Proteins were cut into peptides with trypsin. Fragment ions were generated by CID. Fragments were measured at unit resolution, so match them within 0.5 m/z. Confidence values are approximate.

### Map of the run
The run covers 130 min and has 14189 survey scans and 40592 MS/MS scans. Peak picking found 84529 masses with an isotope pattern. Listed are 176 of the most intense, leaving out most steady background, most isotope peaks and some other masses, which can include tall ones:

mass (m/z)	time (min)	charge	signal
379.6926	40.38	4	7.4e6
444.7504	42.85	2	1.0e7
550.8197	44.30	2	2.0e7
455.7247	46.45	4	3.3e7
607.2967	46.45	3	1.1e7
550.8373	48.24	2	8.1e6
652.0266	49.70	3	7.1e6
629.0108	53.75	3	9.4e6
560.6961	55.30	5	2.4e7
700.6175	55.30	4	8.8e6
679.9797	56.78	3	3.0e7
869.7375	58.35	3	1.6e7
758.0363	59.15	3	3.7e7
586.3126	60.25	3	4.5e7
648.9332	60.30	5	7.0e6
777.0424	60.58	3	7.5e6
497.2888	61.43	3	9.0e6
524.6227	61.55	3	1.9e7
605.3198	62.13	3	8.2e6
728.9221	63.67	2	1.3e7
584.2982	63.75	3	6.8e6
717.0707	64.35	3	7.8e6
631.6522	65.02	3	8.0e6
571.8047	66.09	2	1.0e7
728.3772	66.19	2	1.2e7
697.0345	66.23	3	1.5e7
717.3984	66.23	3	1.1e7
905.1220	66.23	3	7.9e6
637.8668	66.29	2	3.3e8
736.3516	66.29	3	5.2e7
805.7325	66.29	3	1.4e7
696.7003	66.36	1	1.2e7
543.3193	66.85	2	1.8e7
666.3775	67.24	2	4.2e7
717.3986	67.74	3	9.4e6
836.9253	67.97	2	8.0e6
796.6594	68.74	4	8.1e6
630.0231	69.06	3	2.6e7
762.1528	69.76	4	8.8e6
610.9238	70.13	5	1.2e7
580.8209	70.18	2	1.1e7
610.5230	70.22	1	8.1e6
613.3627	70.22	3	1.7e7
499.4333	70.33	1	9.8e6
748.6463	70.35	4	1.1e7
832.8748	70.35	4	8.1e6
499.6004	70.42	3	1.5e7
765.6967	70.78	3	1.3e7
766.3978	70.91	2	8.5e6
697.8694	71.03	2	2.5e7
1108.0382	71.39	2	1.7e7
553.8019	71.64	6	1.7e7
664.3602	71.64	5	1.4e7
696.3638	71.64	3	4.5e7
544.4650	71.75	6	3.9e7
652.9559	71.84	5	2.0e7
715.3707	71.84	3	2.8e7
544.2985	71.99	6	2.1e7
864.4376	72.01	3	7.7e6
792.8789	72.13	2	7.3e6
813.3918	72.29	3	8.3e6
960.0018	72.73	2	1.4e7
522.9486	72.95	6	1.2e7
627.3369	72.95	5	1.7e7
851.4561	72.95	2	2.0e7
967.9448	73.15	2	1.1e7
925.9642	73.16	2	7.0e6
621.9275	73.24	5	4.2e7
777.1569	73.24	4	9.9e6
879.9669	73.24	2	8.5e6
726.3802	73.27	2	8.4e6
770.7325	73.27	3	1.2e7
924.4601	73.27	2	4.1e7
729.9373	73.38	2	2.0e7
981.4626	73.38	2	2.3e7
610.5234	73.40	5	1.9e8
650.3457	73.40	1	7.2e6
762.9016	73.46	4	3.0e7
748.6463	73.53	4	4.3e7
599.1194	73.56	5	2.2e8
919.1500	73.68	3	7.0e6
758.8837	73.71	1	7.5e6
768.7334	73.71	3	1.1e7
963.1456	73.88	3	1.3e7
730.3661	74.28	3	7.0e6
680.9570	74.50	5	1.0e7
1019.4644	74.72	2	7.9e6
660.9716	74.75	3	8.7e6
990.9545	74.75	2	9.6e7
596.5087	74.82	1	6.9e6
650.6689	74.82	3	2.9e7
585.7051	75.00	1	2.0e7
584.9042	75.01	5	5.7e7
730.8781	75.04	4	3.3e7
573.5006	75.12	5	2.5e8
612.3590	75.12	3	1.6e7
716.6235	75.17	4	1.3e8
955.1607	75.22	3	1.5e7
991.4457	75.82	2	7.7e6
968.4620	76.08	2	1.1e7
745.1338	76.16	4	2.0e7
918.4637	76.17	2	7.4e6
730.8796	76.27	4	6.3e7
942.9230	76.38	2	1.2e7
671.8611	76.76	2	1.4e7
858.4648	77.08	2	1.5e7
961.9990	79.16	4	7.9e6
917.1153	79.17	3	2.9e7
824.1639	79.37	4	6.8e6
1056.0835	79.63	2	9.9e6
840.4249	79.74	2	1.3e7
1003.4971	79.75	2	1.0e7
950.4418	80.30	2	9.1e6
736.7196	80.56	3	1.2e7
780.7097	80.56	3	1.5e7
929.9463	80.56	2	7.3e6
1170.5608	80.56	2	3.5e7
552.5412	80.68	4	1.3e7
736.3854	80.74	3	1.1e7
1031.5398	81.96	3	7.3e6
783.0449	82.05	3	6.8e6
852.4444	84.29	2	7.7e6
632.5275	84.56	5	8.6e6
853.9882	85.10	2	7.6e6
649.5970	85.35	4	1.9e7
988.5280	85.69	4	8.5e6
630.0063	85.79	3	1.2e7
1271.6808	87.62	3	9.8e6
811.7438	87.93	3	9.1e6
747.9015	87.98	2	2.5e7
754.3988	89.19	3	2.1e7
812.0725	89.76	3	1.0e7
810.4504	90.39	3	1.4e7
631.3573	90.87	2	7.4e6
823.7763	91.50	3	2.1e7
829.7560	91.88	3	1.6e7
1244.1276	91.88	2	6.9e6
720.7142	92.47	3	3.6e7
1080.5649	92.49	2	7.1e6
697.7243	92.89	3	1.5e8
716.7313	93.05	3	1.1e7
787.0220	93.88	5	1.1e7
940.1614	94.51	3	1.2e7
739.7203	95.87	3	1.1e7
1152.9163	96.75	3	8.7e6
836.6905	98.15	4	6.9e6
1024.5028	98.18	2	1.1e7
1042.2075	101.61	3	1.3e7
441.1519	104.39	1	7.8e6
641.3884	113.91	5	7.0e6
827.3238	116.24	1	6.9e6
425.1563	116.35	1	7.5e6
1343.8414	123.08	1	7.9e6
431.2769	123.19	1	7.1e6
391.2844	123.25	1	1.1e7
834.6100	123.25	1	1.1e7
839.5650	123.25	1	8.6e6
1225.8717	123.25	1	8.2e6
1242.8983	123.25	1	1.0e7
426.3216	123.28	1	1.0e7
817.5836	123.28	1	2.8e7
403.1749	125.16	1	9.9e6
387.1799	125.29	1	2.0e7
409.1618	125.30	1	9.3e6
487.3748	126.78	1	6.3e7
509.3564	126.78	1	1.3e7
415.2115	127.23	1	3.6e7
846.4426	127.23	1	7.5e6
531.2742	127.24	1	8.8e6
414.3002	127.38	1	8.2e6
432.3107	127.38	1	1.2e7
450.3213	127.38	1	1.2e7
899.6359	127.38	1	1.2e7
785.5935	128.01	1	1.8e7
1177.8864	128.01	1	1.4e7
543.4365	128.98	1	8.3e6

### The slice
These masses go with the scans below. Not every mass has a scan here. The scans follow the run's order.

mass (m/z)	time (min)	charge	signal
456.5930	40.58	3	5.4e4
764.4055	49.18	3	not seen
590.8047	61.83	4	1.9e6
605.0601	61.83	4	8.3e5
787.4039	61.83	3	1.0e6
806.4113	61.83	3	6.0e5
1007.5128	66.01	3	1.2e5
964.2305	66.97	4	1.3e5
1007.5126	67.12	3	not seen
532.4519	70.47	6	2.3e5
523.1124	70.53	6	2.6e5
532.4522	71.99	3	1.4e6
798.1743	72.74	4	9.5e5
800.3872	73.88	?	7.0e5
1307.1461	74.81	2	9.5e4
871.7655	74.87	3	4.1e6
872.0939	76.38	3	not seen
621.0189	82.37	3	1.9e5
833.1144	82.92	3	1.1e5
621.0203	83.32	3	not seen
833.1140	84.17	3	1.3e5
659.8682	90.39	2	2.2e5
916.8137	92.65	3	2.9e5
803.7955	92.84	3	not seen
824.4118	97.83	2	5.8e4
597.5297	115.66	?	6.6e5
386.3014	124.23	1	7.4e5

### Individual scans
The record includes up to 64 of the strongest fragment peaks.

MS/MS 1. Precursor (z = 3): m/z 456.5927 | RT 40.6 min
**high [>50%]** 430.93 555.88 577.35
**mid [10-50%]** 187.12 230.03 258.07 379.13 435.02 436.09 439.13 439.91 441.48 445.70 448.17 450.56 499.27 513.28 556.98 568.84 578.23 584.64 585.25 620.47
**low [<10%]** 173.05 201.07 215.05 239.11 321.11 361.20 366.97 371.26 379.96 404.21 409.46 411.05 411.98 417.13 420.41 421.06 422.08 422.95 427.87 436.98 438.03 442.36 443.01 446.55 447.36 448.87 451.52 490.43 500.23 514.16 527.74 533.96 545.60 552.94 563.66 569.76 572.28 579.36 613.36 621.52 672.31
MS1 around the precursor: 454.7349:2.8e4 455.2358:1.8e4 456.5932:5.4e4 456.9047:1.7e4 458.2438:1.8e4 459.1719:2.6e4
Peptide: [Carbamidomethyl]-AELQLDLQKPR (confidence 0.75); or AE[Carbamidomethyl]LQLDLQKPR (confidence 0.05)
Peak identities (first sequence): 230.03 [a2]; 258.07 [b2]; 371.26 [b3]; 379.13 [y6++]; 499.27 [b4 or y8++]; 555.88 [y9++]; 620.47 [y10++]

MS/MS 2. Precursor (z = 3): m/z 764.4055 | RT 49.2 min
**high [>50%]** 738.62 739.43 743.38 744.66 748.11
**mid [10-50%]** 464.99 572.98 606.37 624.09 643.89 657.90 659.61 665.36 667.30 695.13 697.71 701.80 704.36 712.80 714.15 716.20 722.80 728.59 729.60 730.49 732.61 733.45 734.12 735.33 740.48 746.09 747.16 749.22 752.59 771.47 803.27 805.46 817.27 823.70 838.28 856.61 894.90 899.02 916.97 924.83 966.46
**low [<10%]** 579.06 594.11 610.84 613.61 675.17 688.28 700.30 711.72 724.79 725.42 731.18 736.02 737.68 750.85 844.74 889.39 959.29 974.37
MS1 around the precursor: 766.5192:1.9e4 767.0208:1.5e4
Peptide: C[Carbamidomethyl]ALVSRGDSGDTLAATQSLLKK (confidence 0.90)
Peak identities: 737.68 [b15++]; 803.27 [y16++]; 924.83 [y18++]; 974.37 [y19++]

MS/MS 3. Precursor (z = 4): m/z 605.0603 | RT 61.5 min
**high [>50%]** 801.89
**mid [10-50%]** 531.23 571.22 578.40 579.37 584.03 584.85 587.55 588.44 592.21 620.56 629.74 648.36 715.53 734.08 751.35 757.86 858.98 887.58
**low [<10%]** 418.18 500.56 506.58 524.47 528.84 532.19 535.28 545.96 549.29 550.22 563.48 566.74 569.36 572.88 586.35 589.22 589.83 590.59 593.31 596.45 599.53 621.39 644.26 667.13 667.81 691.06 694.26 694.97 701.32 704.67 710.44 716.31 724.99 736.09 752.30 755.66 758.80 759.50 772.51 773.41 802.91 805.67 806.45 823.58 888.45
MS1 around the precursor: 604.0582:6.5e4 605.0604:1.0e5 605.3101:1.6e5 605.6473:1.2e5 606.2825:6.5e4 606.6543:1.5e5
Peptide: [Carbamidomethyl]-AKPKEADESLNFEEQILEAAK (confidence 0.50)
Peak identities: 418.18 [y4]; 531.23 [y5]; 532.19 [y5 isotope]; 592.21 [b15+++]; 644.26 [y6]; 772.51 [y7]; 887.58 [b15++]

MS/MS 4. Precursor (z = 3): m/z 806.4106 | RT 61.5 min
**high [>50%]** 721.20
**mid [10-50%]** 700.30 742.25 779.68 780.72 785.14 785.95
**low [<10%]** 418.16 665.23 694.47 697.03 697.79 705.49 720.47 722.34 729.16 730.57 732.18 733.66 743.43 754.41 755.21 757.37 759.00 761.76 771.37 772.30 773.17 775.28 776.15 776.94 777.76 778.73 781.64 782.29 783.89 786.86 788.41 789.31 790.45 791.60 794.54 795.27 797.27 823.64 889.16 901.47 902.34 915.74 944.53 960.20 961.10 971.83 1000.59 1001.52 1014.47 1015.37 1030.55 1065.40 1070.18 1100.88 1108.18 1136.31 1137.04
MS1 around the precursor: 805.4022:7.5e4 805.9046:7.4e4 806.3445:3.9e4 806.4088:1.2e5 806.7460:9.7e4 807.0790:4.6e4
Peptide: [Carbamidomethyl]-AKPKEADESLNFEEQILEAAK (confidence 0.25)
Peak identities: 418.16 [y4]; 694.47 [b12++]; 721.20 [y19+++]; 797.27 [b7]; 901.47 [y8]; 1030.55 [y9]

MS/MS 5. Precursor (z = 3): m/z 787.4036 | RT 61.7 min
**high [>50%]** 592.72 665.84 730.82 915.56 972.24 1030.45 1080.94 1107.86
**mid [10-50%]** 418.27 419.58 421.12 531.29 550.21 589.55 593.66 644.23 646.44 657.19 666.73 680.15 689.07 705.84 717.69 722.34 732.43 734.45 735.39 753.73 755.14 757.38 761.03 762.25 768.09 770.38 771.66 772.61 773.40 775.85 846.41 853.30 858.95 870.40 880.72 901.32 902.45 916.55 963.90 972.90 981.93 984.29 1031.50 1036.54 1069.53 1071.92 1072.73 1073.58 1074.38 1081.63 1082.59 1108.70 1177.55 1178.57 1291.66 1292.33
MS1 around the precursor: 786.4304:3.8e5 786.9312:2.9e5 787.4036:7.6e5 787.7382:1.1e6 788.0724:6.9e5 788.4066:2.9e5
Peptide: AKPKEADESLNFEEQILEAAK (confidence 0.99)
Peak identities: 418.27 [y4]; 531.29 [y5]; 589.55 [y10++]; 592.72 [b11++]; 644.23 [y6]; 646.44 [y11++]; 665.84 [b12++]; 722.34 [b7-H2O]; 730.82 [b13++]; 858.95 [b15++]; 901.32 [y8]; 902.45 [y8 isotope]; 915.56 [b16++]; 972.24 [b17++]; 1030.45 [y9]; 1031.50 [y9 isotope]; 1036.54 [b18++]; 1069.53 [b10]; 1071.92 [b19++ or y19-H2O++]; 1080.94 [y19++]; 1107.86 [b20++]; 1177.55 [y10]; 1178.57 [y10 isotope]; 1291.66 [y11]

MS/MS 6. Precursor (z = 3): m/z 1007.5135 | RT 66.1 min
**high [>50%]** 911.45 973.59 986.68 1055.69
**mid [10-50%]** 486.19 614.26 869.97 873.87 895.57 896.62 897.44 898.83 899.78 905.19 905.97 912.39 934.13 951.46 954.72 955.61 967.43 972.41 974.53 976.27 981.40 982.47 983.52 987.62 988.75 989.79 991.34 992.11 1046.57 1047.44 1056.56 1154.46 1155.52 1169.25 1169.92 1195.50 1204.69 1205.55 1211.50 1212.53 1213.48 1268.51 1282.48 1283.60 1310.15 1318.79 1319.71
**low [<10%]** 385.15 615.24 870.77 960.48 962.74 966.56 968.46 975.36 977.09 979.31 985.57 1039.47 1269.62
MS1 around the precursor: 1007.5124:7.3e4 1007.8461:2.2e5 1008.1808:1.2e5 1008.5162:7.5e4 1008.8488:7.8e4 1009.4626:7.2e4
Peptide: [Carbamidomethyl]-FGGEHVPNSPFQVTALAGDQPTVQTPLR (confidence 0.25); or FGGEH[Carbamidomethyl]VPNSPFQVTALAGDQPTVQTPLR (confidence 0.10)
Peak identities (first sequence): 385.15 [y3]; 486.19 [y4]; 614.26 [y5]; 615.24 [y5 isotope]; 869.97 [b16++]; 911.45 [y8]; 912.39 [y8 isotope]; 934.13 [b18++]; 991.34 [b19++]; 1039.47 [y9]; 1046.57 [b20-H2O++]; 1055.69 [b20++]; 1154.46 [y10 or b22++]; 1169.25 [y22++]; 1211.50 [y11]; 1212.53 [y11 isotope]; 1268.51 [b24++]; 1282.48 [y12]; 1283.60 [y12 isotope]; 1318.79 [b25++]

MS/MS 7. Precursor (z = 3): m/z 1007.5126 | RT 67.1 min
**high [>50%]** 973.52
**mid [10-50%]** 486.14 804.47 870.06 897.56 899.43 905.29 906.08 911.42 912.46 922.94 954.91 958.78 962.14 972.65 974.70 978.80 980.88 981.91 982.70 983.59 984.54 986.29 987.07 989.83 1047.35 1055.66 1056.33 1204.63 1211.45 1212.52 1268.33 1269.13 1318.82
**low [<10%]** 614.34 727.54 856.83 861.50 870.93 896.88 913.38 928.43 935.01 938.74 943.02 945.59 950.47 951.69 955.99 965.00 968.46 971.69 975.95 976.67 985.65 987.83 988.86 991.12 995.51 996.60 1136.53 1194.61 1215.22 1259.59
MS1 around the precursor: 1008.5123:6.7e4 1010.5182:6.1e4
Peptide: [Carbamidomethyl]-FGGEHVPNSPFQVTALAGDQPTVQTPLR (confidence 0.25); or FGGEH[Carbamidomethyl]VPNSPFQVTALAGDQPTVQTPLR (confidence 0.10)
Peak identities (first sequence): 486.14 [y4]; 614.34 [y5]; 727.54 [b13++]; 804.47 [b15-H2O++]; 870.06 [b16++]; 905.29 [b17++]; 911.42 [y8]; 912.46 [y8 isotope]; 971.69 [y18++]; 1055.66 [b20++]; 1136.53 [y10-H2O]; 1211.45 [y11]; 1212.52 [y11 isotope]; 1268.33 [b24++]; 1318.82 [b25++]

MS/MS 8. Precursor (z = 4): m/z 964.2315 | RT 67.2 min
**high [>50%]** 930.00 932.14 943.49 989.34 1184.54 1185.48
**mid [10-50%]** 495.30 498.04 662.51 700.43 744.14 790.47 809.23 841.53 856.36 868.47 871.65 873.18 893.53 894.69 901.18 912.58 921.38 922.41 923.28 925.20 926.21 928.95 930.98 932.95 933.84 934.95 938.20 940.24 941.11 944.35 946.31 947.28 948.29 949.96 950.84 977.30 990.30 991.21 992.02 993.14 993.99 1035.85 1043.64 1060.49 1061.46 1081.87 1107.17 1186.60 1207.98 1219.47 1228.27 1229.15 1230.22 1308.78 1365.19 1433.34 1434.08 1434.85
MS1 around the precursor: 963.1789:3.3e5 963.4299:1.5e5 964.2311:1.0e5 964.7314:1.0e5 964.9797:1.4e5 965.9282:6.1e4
Peptide: NQNLVGFKLPELSEAAEQDKGVSPELAPAAEEEESK (confidence 0.90)
Peak identities: 495.30 [y9++]; 700.43 [y13++]; 744.14 [y14++]; 856.36 [b16++]; 932.14 [b26+++]; 943.49 [y18++]; 989.34 [y9]; 990.30 [y9 isotope]; 1060.49 [y10]; 1061.46 [y10 isotope]; 1184.54 [b22++]; 1207.98 [y23++ or b34+++]; 1228.27 [b23++]; 1433.34 [b27++]

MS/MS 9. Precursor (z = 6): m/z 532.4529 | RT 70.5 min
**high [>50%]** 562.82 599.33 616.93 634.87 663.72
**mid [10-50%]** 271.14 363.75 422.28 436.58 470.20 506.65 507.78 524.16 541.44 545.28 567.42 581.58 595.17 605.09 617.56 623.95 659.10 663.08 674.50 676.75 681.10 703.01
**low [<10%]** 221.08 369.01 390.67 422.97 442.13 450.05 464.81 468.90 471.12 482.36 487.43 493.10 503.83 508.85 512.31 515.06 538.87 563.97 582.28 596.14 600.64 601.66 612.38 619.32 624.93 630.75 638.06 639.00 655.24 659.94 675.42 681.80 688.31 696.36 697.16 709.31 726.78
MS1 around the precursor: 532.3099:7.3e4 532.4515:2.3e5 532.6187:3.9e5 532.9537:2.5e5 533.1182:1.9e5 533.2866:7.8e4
Peptide: VADALANAAGH[Carbamidomethyl]LDDLPGALSALSDLHAHKLR (confidence 0.20); or VADALANAAGHLD[Carbamidomethyl]DLPGALSALSDLHAHKLR (confidence 0.05); or VADALANAAGHLDDLPGALSALSDLHAH[Carbamidomethyl]KLR (confidence 0.05)
Peak identities (first sequence): 271.14 [y2-NH3 or b6++]; 470.20 [b5]; 471.12 [b5 isotope]; 541.44 [b6]; 562.82 [y16+++]; 581.58 [b12++]; 655.24 [b7]; 674.50 [y12++]; 696.36 [b14++]

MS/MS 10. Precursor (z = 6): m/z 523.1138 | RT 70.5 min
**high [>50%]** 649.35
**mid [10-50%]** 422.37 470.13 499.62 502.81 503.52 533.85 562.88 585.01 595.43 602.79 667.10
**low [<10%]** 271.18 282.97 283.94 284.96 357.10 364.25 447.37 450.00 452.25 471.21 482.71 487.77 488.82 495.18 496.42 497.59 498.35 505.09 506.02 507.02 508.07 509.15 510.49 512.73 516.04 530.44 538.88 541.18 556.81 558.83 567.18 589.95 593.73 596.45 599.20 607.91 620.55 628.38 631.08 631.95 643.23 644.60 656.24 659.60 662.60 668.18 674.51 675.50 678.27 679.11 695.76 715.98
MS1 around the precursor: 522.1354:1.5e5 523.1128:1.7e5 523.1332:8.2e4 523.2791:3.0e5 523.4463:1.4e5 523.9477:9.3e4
Peptide: VADALAN[Deamidated]AAGHLDDLPGALSALSDLHAHKLR (confidence 0.70); or VADALANAAGHLDDLPGALSALSDLHAHKLR as its M+1 isotope (confidence 0.10)
Peak identities (first sequence): 357.10 [b4]; 470.13 [b5]; 471.21 [b5 isotope]; 562.88 [y16+++]; 595.43 [y10++]; 656.24 [b7]; 674.51 [y12++]

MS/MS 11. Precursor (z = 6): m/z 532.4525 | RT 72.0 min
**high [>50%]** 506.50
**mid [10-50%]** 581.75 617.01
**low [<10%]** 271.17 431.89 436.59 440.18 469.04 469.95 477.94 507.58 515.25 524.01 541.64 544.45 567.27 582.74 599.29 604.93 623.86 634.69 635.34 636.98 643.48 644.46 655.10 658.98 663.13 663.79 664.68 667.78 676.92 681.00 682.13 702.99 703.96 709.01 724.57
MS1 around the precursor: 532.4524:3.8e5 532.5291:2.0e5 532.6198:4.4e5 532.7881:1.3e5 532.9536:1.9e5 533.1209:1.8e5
Peptide: VADALANAAGHLDDLPGALSALSDLHAH[Carbamidomethyl]KLR (confidence 0.15); or VADALANAAGHLDDLPGALSALSDLH[Carbamidomethyl]AHKLR (confidence 0.15)
Peak identities (first sequence): 581.75 [y16+++]; 663.13 [y5-H2O]; 667.78 [b14++]

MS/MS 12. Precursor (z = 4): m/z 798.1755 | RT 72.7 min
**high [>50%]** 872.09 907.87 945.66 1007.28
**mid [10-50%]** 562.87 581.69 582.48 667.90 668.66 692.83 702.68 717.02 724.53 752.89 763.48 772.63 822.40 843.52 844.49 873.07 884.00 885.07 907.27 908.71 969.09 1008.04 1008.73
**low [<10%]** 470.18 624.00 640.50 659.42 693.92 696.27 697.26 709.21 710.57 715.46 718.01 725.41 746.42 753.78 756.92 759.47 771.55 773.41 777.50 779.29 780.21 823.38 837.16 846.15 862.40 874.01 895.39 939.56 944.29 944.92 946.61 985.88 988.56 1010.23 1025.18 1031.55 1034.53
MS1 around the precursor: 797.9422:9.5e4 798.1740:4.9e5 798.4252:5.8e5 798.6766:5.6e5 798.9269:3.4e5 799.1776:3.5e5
Peptide: VADALANAAGHLDDLPGALSALSDLHAH[Carbamidomethyl]KLR (confidence 0.35); or VADALANAAGHLDDLPGALSALSDLH[Carbamidomethyl]AHKLR (confidence 0.20); or VADALANAAGHLDDLPGALSALSDLHAHK[Carbamidomethyl]LR (confidence 0.10); or VADALANAAGHLDDLPGALSALSD[Carbamidomethyl]LHAHKLR (confidence 0.05)
Peak identities (first sequence): 470.18 [b5]; 581.69 [y16+++]; 624.00 [y10++]; 667.90 [b14++]; 696.27 [y19+++]; 724.53 [b15++]; 759.47 [y13++]; 822.40 [y23+++]; 872.09 [y16++]; 884.00 [y25+++]; 907.87 [y26+++]; 945.66 [y27+++]; 969.09 [y28+++]; 1007.28 [y29+++]

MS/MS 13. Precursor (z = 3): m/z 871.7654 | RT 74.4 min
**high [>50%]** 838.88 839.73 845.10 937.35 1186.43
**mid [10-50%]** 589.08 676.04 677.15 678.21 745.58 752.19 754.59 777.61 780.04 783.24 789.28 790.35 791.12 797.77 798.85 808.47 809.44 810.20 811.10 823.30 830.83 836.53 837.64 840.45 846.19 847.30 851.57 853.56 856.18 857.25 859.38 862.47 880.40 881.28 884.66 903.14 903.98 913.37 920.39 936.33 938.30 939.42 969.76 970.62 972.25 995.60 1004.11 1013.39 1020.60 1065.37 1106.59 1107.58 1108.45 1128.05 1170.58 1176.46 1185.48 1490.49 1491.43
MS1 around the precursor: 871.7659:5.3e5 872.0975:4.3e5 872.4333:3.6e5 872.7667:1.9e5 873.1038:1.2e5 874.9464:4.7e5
Peptide: ERIPEALAGPPNDFGLFLSDDDPK (confidence 0.99)
Peak identities: 589.08 [y5]; 676.04 [y6]; 677.15 [y6 isotope]; 754.59 [b14++]; 783.24 [b15++]; 789.28 [y7]; 809.44 [b7]; 838.88 [y15++]; 839.73 [b16++]; 862.47 [b8-H2O]; 880.40 [b8]; 881.28 [b8 isotope]; 903.14 [y17++]; 913.37 [b17++]; 920.39 [b9-NH3]; 936.33 [y8]; 937.35 [b9]; 938.30 [b9 isotope]; 969.76 [b18++]; 1004.11 [b19-H2O++]; 1013.39 [b19++]; 1106.59 [y10]; 1107.58 [y10 isotope]; 1128.05 [b21++]; 1185.48 [b22++]

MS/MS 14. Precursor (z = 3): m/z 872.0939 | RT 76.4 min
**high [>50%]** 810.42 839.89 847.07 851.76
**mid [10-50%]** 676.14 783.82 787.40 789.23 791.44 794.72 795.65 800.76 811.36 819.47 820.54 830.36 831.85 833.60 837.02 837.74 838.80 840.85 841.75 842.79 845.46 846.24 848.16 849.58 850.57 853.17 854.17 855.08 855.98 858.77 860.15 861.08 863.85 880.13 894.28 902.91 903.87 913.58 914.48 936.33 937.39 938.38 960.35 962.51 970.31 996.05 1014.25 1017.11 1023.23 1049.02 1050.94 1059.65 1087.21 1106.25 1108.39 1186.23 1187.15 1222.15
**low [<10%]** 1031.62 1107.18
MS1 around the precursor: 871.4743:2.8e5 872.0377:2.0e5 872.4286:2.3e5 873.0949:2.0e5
Peptide: ER[Deamidated]IPEALAGPPNDFGLFLSDDDPK (confidence 0.25); or ERIPEALAGPPN[Deamidated]DFGLFLSDDDPK (confidence 0.05)
Peak identities (first sequence): 789.23 [y7]; 810.42 [b7]; 811.36 [b7 isotope]; 839.89 [b16++]; 902.91 [y17++]; 913.58 [b17++]; 936.33 [y8]; 1059.65 [y20++]; 1186.23 [b22++]

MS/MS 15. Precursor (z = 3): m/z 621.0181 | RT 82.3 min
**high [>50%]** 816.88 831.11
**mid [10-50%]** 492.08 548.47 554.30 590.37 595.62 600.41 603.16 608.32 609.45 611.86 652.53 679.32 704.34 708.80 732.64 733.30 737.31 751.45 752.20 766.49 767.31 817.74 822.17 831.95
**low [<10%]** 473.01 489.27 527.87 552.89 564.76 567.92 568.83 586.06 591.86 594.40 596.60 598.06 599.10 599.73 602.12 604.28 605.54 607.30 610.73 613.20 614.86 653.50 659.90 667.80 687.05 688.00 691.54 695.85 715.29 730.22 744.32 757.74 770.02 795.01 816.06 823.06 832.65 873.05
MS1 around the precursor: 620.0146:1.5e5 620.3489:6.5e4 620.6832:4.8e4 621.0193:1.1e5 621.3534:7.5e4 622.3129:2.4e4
Peptide: SIEDLLKNIVKE[Carbamidomethyl]QFK (confidence 0.25); or SIEDLLK[Carbamidomethyl]NIVKEQFK (confidence 0.10)
Peak identities (first sequence): 554.30 [y13+++ or b10-H2O++]; 595.62 [y9++]; 608.32 [y4]; 652.53 [y10++]; 766.49 [y12++]; 831.11 [y13++]

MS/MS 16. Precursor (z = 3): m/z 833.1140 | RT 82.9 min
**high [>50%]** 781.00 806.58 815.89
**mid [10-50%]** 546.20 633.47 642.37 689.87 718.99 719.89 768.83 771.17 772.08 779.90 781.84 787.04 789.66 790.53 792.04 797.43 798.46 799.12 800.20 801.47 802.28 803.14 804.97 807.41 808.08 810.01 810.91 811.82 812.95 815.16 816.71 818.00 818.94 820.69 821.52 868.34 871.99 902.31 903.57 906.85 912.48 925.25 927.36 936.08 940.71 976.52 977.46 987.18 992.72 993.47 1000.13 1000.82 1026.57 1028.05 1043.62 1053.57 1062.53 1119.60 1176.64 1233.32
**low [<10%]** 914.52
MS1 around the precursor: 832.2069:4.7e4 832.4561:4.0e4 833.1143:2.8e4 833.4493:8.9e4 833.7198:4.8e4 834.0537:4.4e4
Peptide: no reliable match

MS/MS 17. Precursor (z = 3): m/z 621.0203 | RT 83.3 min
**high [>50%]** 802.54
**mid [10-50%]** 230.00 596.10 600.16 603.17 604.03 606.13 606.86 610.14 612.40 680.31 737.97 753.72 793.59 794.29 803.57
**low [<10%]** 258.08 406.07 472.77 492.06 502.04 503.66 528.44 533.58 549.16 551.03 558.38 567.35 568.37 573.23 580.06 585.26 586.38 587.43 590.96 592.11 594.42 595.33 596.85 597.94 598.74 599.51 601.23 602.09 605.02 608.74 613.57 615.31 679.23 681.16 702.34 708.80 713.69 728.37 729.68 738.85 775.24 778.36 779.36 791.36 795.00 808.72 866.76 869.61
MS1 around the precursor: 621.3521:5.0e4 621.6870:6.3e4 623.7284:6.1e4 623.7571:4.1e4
Peptide: [Carbamidomethyl]-SIEDLLKNIVKEQFK (confidence 0.70)
Peak identities: 230.00 [a2]; 258.08 [b2]; 502.04 [b4]; 679.23 [y5]; 680.31 [y11++]; 728.37 [b6]; 737.97 [y12++]; 778.36 [y6]; 779.36 [y6 isotope]; 793.59 [y13-H2O++]; 802.54 [y13++]

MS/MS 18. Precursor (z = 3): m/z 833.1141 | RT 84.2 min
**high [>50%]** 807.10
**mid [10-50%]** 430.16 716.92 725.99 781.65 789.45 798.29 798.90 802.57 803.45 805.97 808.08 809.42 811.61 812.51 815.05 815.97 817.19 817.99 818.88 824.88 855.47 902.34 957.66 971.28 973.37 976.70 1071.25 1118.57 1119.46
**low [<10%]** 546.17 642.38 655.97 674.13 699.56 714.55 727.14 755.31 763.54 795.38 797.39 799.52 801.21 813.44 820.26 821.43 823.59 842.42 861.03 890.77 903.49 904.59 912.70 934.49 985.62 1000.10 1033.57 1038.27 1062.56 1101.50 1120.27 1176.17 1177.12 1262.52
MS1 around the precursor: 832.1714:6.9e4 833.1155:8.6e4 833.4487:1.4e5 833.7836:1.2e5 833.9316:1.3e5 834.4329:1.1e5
Peptide: RASELAVSEVAGLLQADLQN[Deamidated]GLNK (confidence 0.40); or RASELAVSEVAGLLQADLQNGLN[Deamidated]K (confidence 0.30)
Peak identities (first sequence): 546.17 [y5]; 642.38 [b13++]; 797.39 [b8-NH3]; 798.90 [b16++]; 842.42 [y16++]; 902.34 [y8]; 903.49 [y8 isotope]; 912.70 [b18++]; 971.28 [y19++]; 973.37 [y9]; 976.70 [b19++]; 1062.56 [b21++]; 1101.50 [y10]; 1119.46 [b22++]; 1176.17 [b23++]

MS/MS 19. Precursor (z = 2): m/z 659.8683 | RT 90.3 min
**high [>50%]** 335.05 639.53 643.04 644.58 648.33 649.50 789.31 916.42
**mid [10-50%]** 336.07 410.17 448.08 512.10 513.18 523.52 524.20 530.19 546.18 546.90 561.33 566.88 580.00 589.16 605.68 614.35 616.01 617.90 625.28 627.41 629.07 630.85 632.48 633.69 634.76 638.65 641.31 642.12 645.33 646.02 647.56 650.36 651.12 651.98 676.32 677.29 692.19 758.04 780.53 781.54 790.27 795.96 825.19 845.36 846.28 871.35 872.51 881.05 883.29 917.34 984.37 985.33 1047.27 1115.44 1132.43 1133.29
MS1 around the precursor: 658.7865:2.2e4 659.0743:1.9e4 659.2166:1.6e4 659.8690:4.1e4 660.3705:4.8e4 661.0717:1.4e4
Peptide: SVETLLDLIM[Carbamidomethyl]K (confidence 0.65); or SVETLLDLIMK[Carbamidomethyl] (confidence 0.10)
Peak identities (first sequence): 335.05 [y2]; 448.08 [y3]; 530.19 [b5]; 561.33 [y4]; 566.88 [y9++]; 625.28 [b6-H2O]; 651.12 [prec-H2O++]; 676.32 [y5]; 789.31 [y6]; 790.27 [y6 isotope]; 871.35 [b8]; 872.51 [b8 isotope]; 984.37 [b9]; 985.33 [b9 isotope]; 1115.44 [y9-NH3]; 1132.43 [y9]; 1133.29 [y9 isotope]

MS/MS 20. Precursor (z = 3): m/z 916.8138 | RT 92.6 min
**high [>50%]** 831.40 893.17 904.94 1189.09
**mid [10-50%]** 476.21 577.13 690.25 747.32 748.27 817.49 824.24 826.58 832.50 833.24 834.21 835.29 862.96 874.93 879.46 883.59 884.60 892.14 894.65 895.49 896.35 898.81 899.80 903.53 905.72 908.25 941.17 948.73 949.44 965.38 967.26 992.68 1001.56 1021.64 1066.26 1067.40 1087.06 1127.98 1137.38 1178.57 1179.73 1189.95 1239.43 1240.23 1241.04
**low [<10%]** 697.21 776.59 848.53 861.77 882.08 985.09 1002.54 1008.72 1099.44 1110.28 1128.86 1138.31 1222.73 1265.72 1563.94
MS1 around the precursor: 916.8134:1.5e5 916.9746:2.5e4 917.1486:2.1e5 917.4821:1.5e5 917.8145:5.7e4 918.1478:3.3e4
Peptide: no peptide assigned

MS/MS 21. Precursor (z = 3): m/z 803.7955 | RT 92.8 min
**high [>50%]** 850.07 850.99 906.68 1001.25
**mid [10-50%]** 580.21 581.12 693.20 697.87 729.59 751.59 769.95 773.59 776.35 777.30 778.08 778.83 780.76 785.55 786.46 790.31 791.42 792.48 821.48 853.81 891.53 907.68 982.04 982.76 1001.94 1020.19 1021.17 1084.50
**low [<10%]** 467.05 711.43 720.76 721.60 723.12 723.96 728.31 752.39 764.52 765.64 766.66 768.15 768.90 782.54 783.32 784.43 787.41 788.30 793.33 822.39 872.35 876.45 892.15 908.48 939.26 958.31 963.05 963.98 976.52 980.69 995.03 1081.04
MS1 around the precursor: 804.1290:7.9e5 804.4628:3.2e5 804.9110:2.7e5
Peptide: ELQNLIGAINQLNVLTKE[Carbamidomethyl]LTK (confidence 0.20); or ELQNLIGAINQLNVLTK[Carbamidomethyl]ELTK (confidence 0.15)
Peak identities (first sequence): 711.43 [b6 or b13++]; 729.59 [y12++]; 776.35 [y6]; 821.48 [y14++ or b8-H2O]; 850.07 [y15++]; 906.68 [y16++]; 963.05 [y17++]; 1020.19 [y18++]; 1084.50 [y19++ or y9-H2O]

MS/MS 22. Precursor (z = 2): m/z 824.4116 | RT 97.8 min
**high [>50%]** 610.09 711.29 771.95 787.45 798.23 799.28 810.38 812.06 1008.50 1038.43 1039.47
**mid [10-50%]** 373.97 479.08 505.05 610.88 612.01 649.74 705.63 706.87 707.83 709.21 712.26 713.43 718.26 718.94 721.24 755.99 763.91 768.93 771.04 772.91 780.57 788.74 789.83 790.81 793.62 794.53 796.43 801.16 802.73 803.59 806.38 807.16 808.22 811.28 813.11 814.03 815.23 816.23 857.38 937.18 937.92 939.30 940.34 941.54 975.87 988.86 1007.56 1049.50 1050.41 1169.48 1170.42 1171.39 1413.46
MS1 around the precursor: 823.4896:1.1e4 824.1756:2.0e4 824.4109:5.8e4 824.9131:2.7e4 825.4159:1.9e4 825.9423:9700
Peptide: [Carbamidomethyl]-ILLSNILDVMDEES (confidence 0.35)
Peak identities: 479.08 [y4]; 610.09 [y5]; 709.21 [y6]; 711.29 [b6]; 712.26 [b6 isotope]; 806.38 [b7-H2O]; 815.23 [prec-H2O++]; 937.18 [y8]; 939.30 [b8]; 940.34 [b8 isotope]; 1038.43 [b9]; 1039.47 [b9 isotope]; 1169.48 [b10]; 1170.42 [b10 isotope]; 1413.46 [b12]

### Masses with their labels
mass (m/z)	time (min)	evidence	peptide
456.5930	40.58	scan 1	[Carbamidomethyl]-AELQLDLQKPR (uncertain)
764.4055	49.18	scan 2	C[Carbamidomethyl]ALVSRGDSGDTLAATQSLLKK
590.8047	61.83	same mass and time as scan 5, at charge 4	AKPKEADESLNFEEQILEAAK
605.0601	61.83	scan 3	[Carbamidomethyl]-AKPKEADESLNFEEQILEAAK (only a guess)
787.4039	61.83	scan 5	AKPKEADESLNFEEQILEAAK
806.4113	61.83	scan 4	[Carbamidomethyl]-AKPKEADESLNFEEQILEAAK (only a guess)
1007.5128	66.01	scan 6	[Carbamidomethyl]-FGGEHVPNSPFQVTALAGDQPTVQTPLR (only a guess)
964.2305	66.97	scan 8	NQNLVGFKLPELSEAAEQDKGVSPELAPAAEEEESK
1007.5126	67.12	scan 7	[Carbamidomethyl]-FGGEHVPNSPFQVTALAGDQPTVQTPLR (only a guess)
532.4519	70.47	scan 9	VADALANAAGH[Carbamidomethyl]LDDLPGALSALSDLHAHKLR (only a guess)
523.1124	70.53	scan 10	VADALAN[Deamidated]AAGHLDDLPGALSALSDLHAHKLR (uncertain)
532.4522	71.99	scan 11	VADALANAAGHLDDLPGALSALSDLHAH[Carbamidomethyl]KLR (only a guess)
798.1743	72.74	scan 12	VADALANAAGHLDDLPGALSALSDLHAH[Carbamidomethyl]KLR (only a guess)
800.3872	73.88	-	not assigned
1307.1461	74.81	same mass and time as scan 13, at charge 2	ERIPEALAGPPNDFGLFLSDDDPK
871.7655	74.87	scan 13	ERIPEALAGPPNDFGLFLSDDDPK
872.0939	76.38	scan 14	ER[Deamidated]IPEALAGPPNDFGLFLSDDDPK (only a guess)
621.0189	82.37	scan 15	SIEDLLKNIVKE[Carbamidomethyl]QFK (only a guess)
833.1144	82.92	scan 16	not assigned
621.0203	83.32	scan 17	[Carbamidomethyl]-SIEDLLKNIVKEQFK (uncertain)
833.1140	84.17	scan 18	RASELAVSEVAGLLQADLQN[Deamidated]GLNK (only a guess)
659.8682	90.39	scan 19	SVETLLDLIM[Carbamidomethyl]K (uncertain)
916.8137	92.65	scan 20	not assigned
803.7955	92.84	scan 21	ELQNLIGAINQLNVLTKE[Carbamidomethyl]LTK (only a guess)
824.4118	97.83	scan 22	[Carbamidomethyl]-ILLSNILDVMDEES (only a guess)
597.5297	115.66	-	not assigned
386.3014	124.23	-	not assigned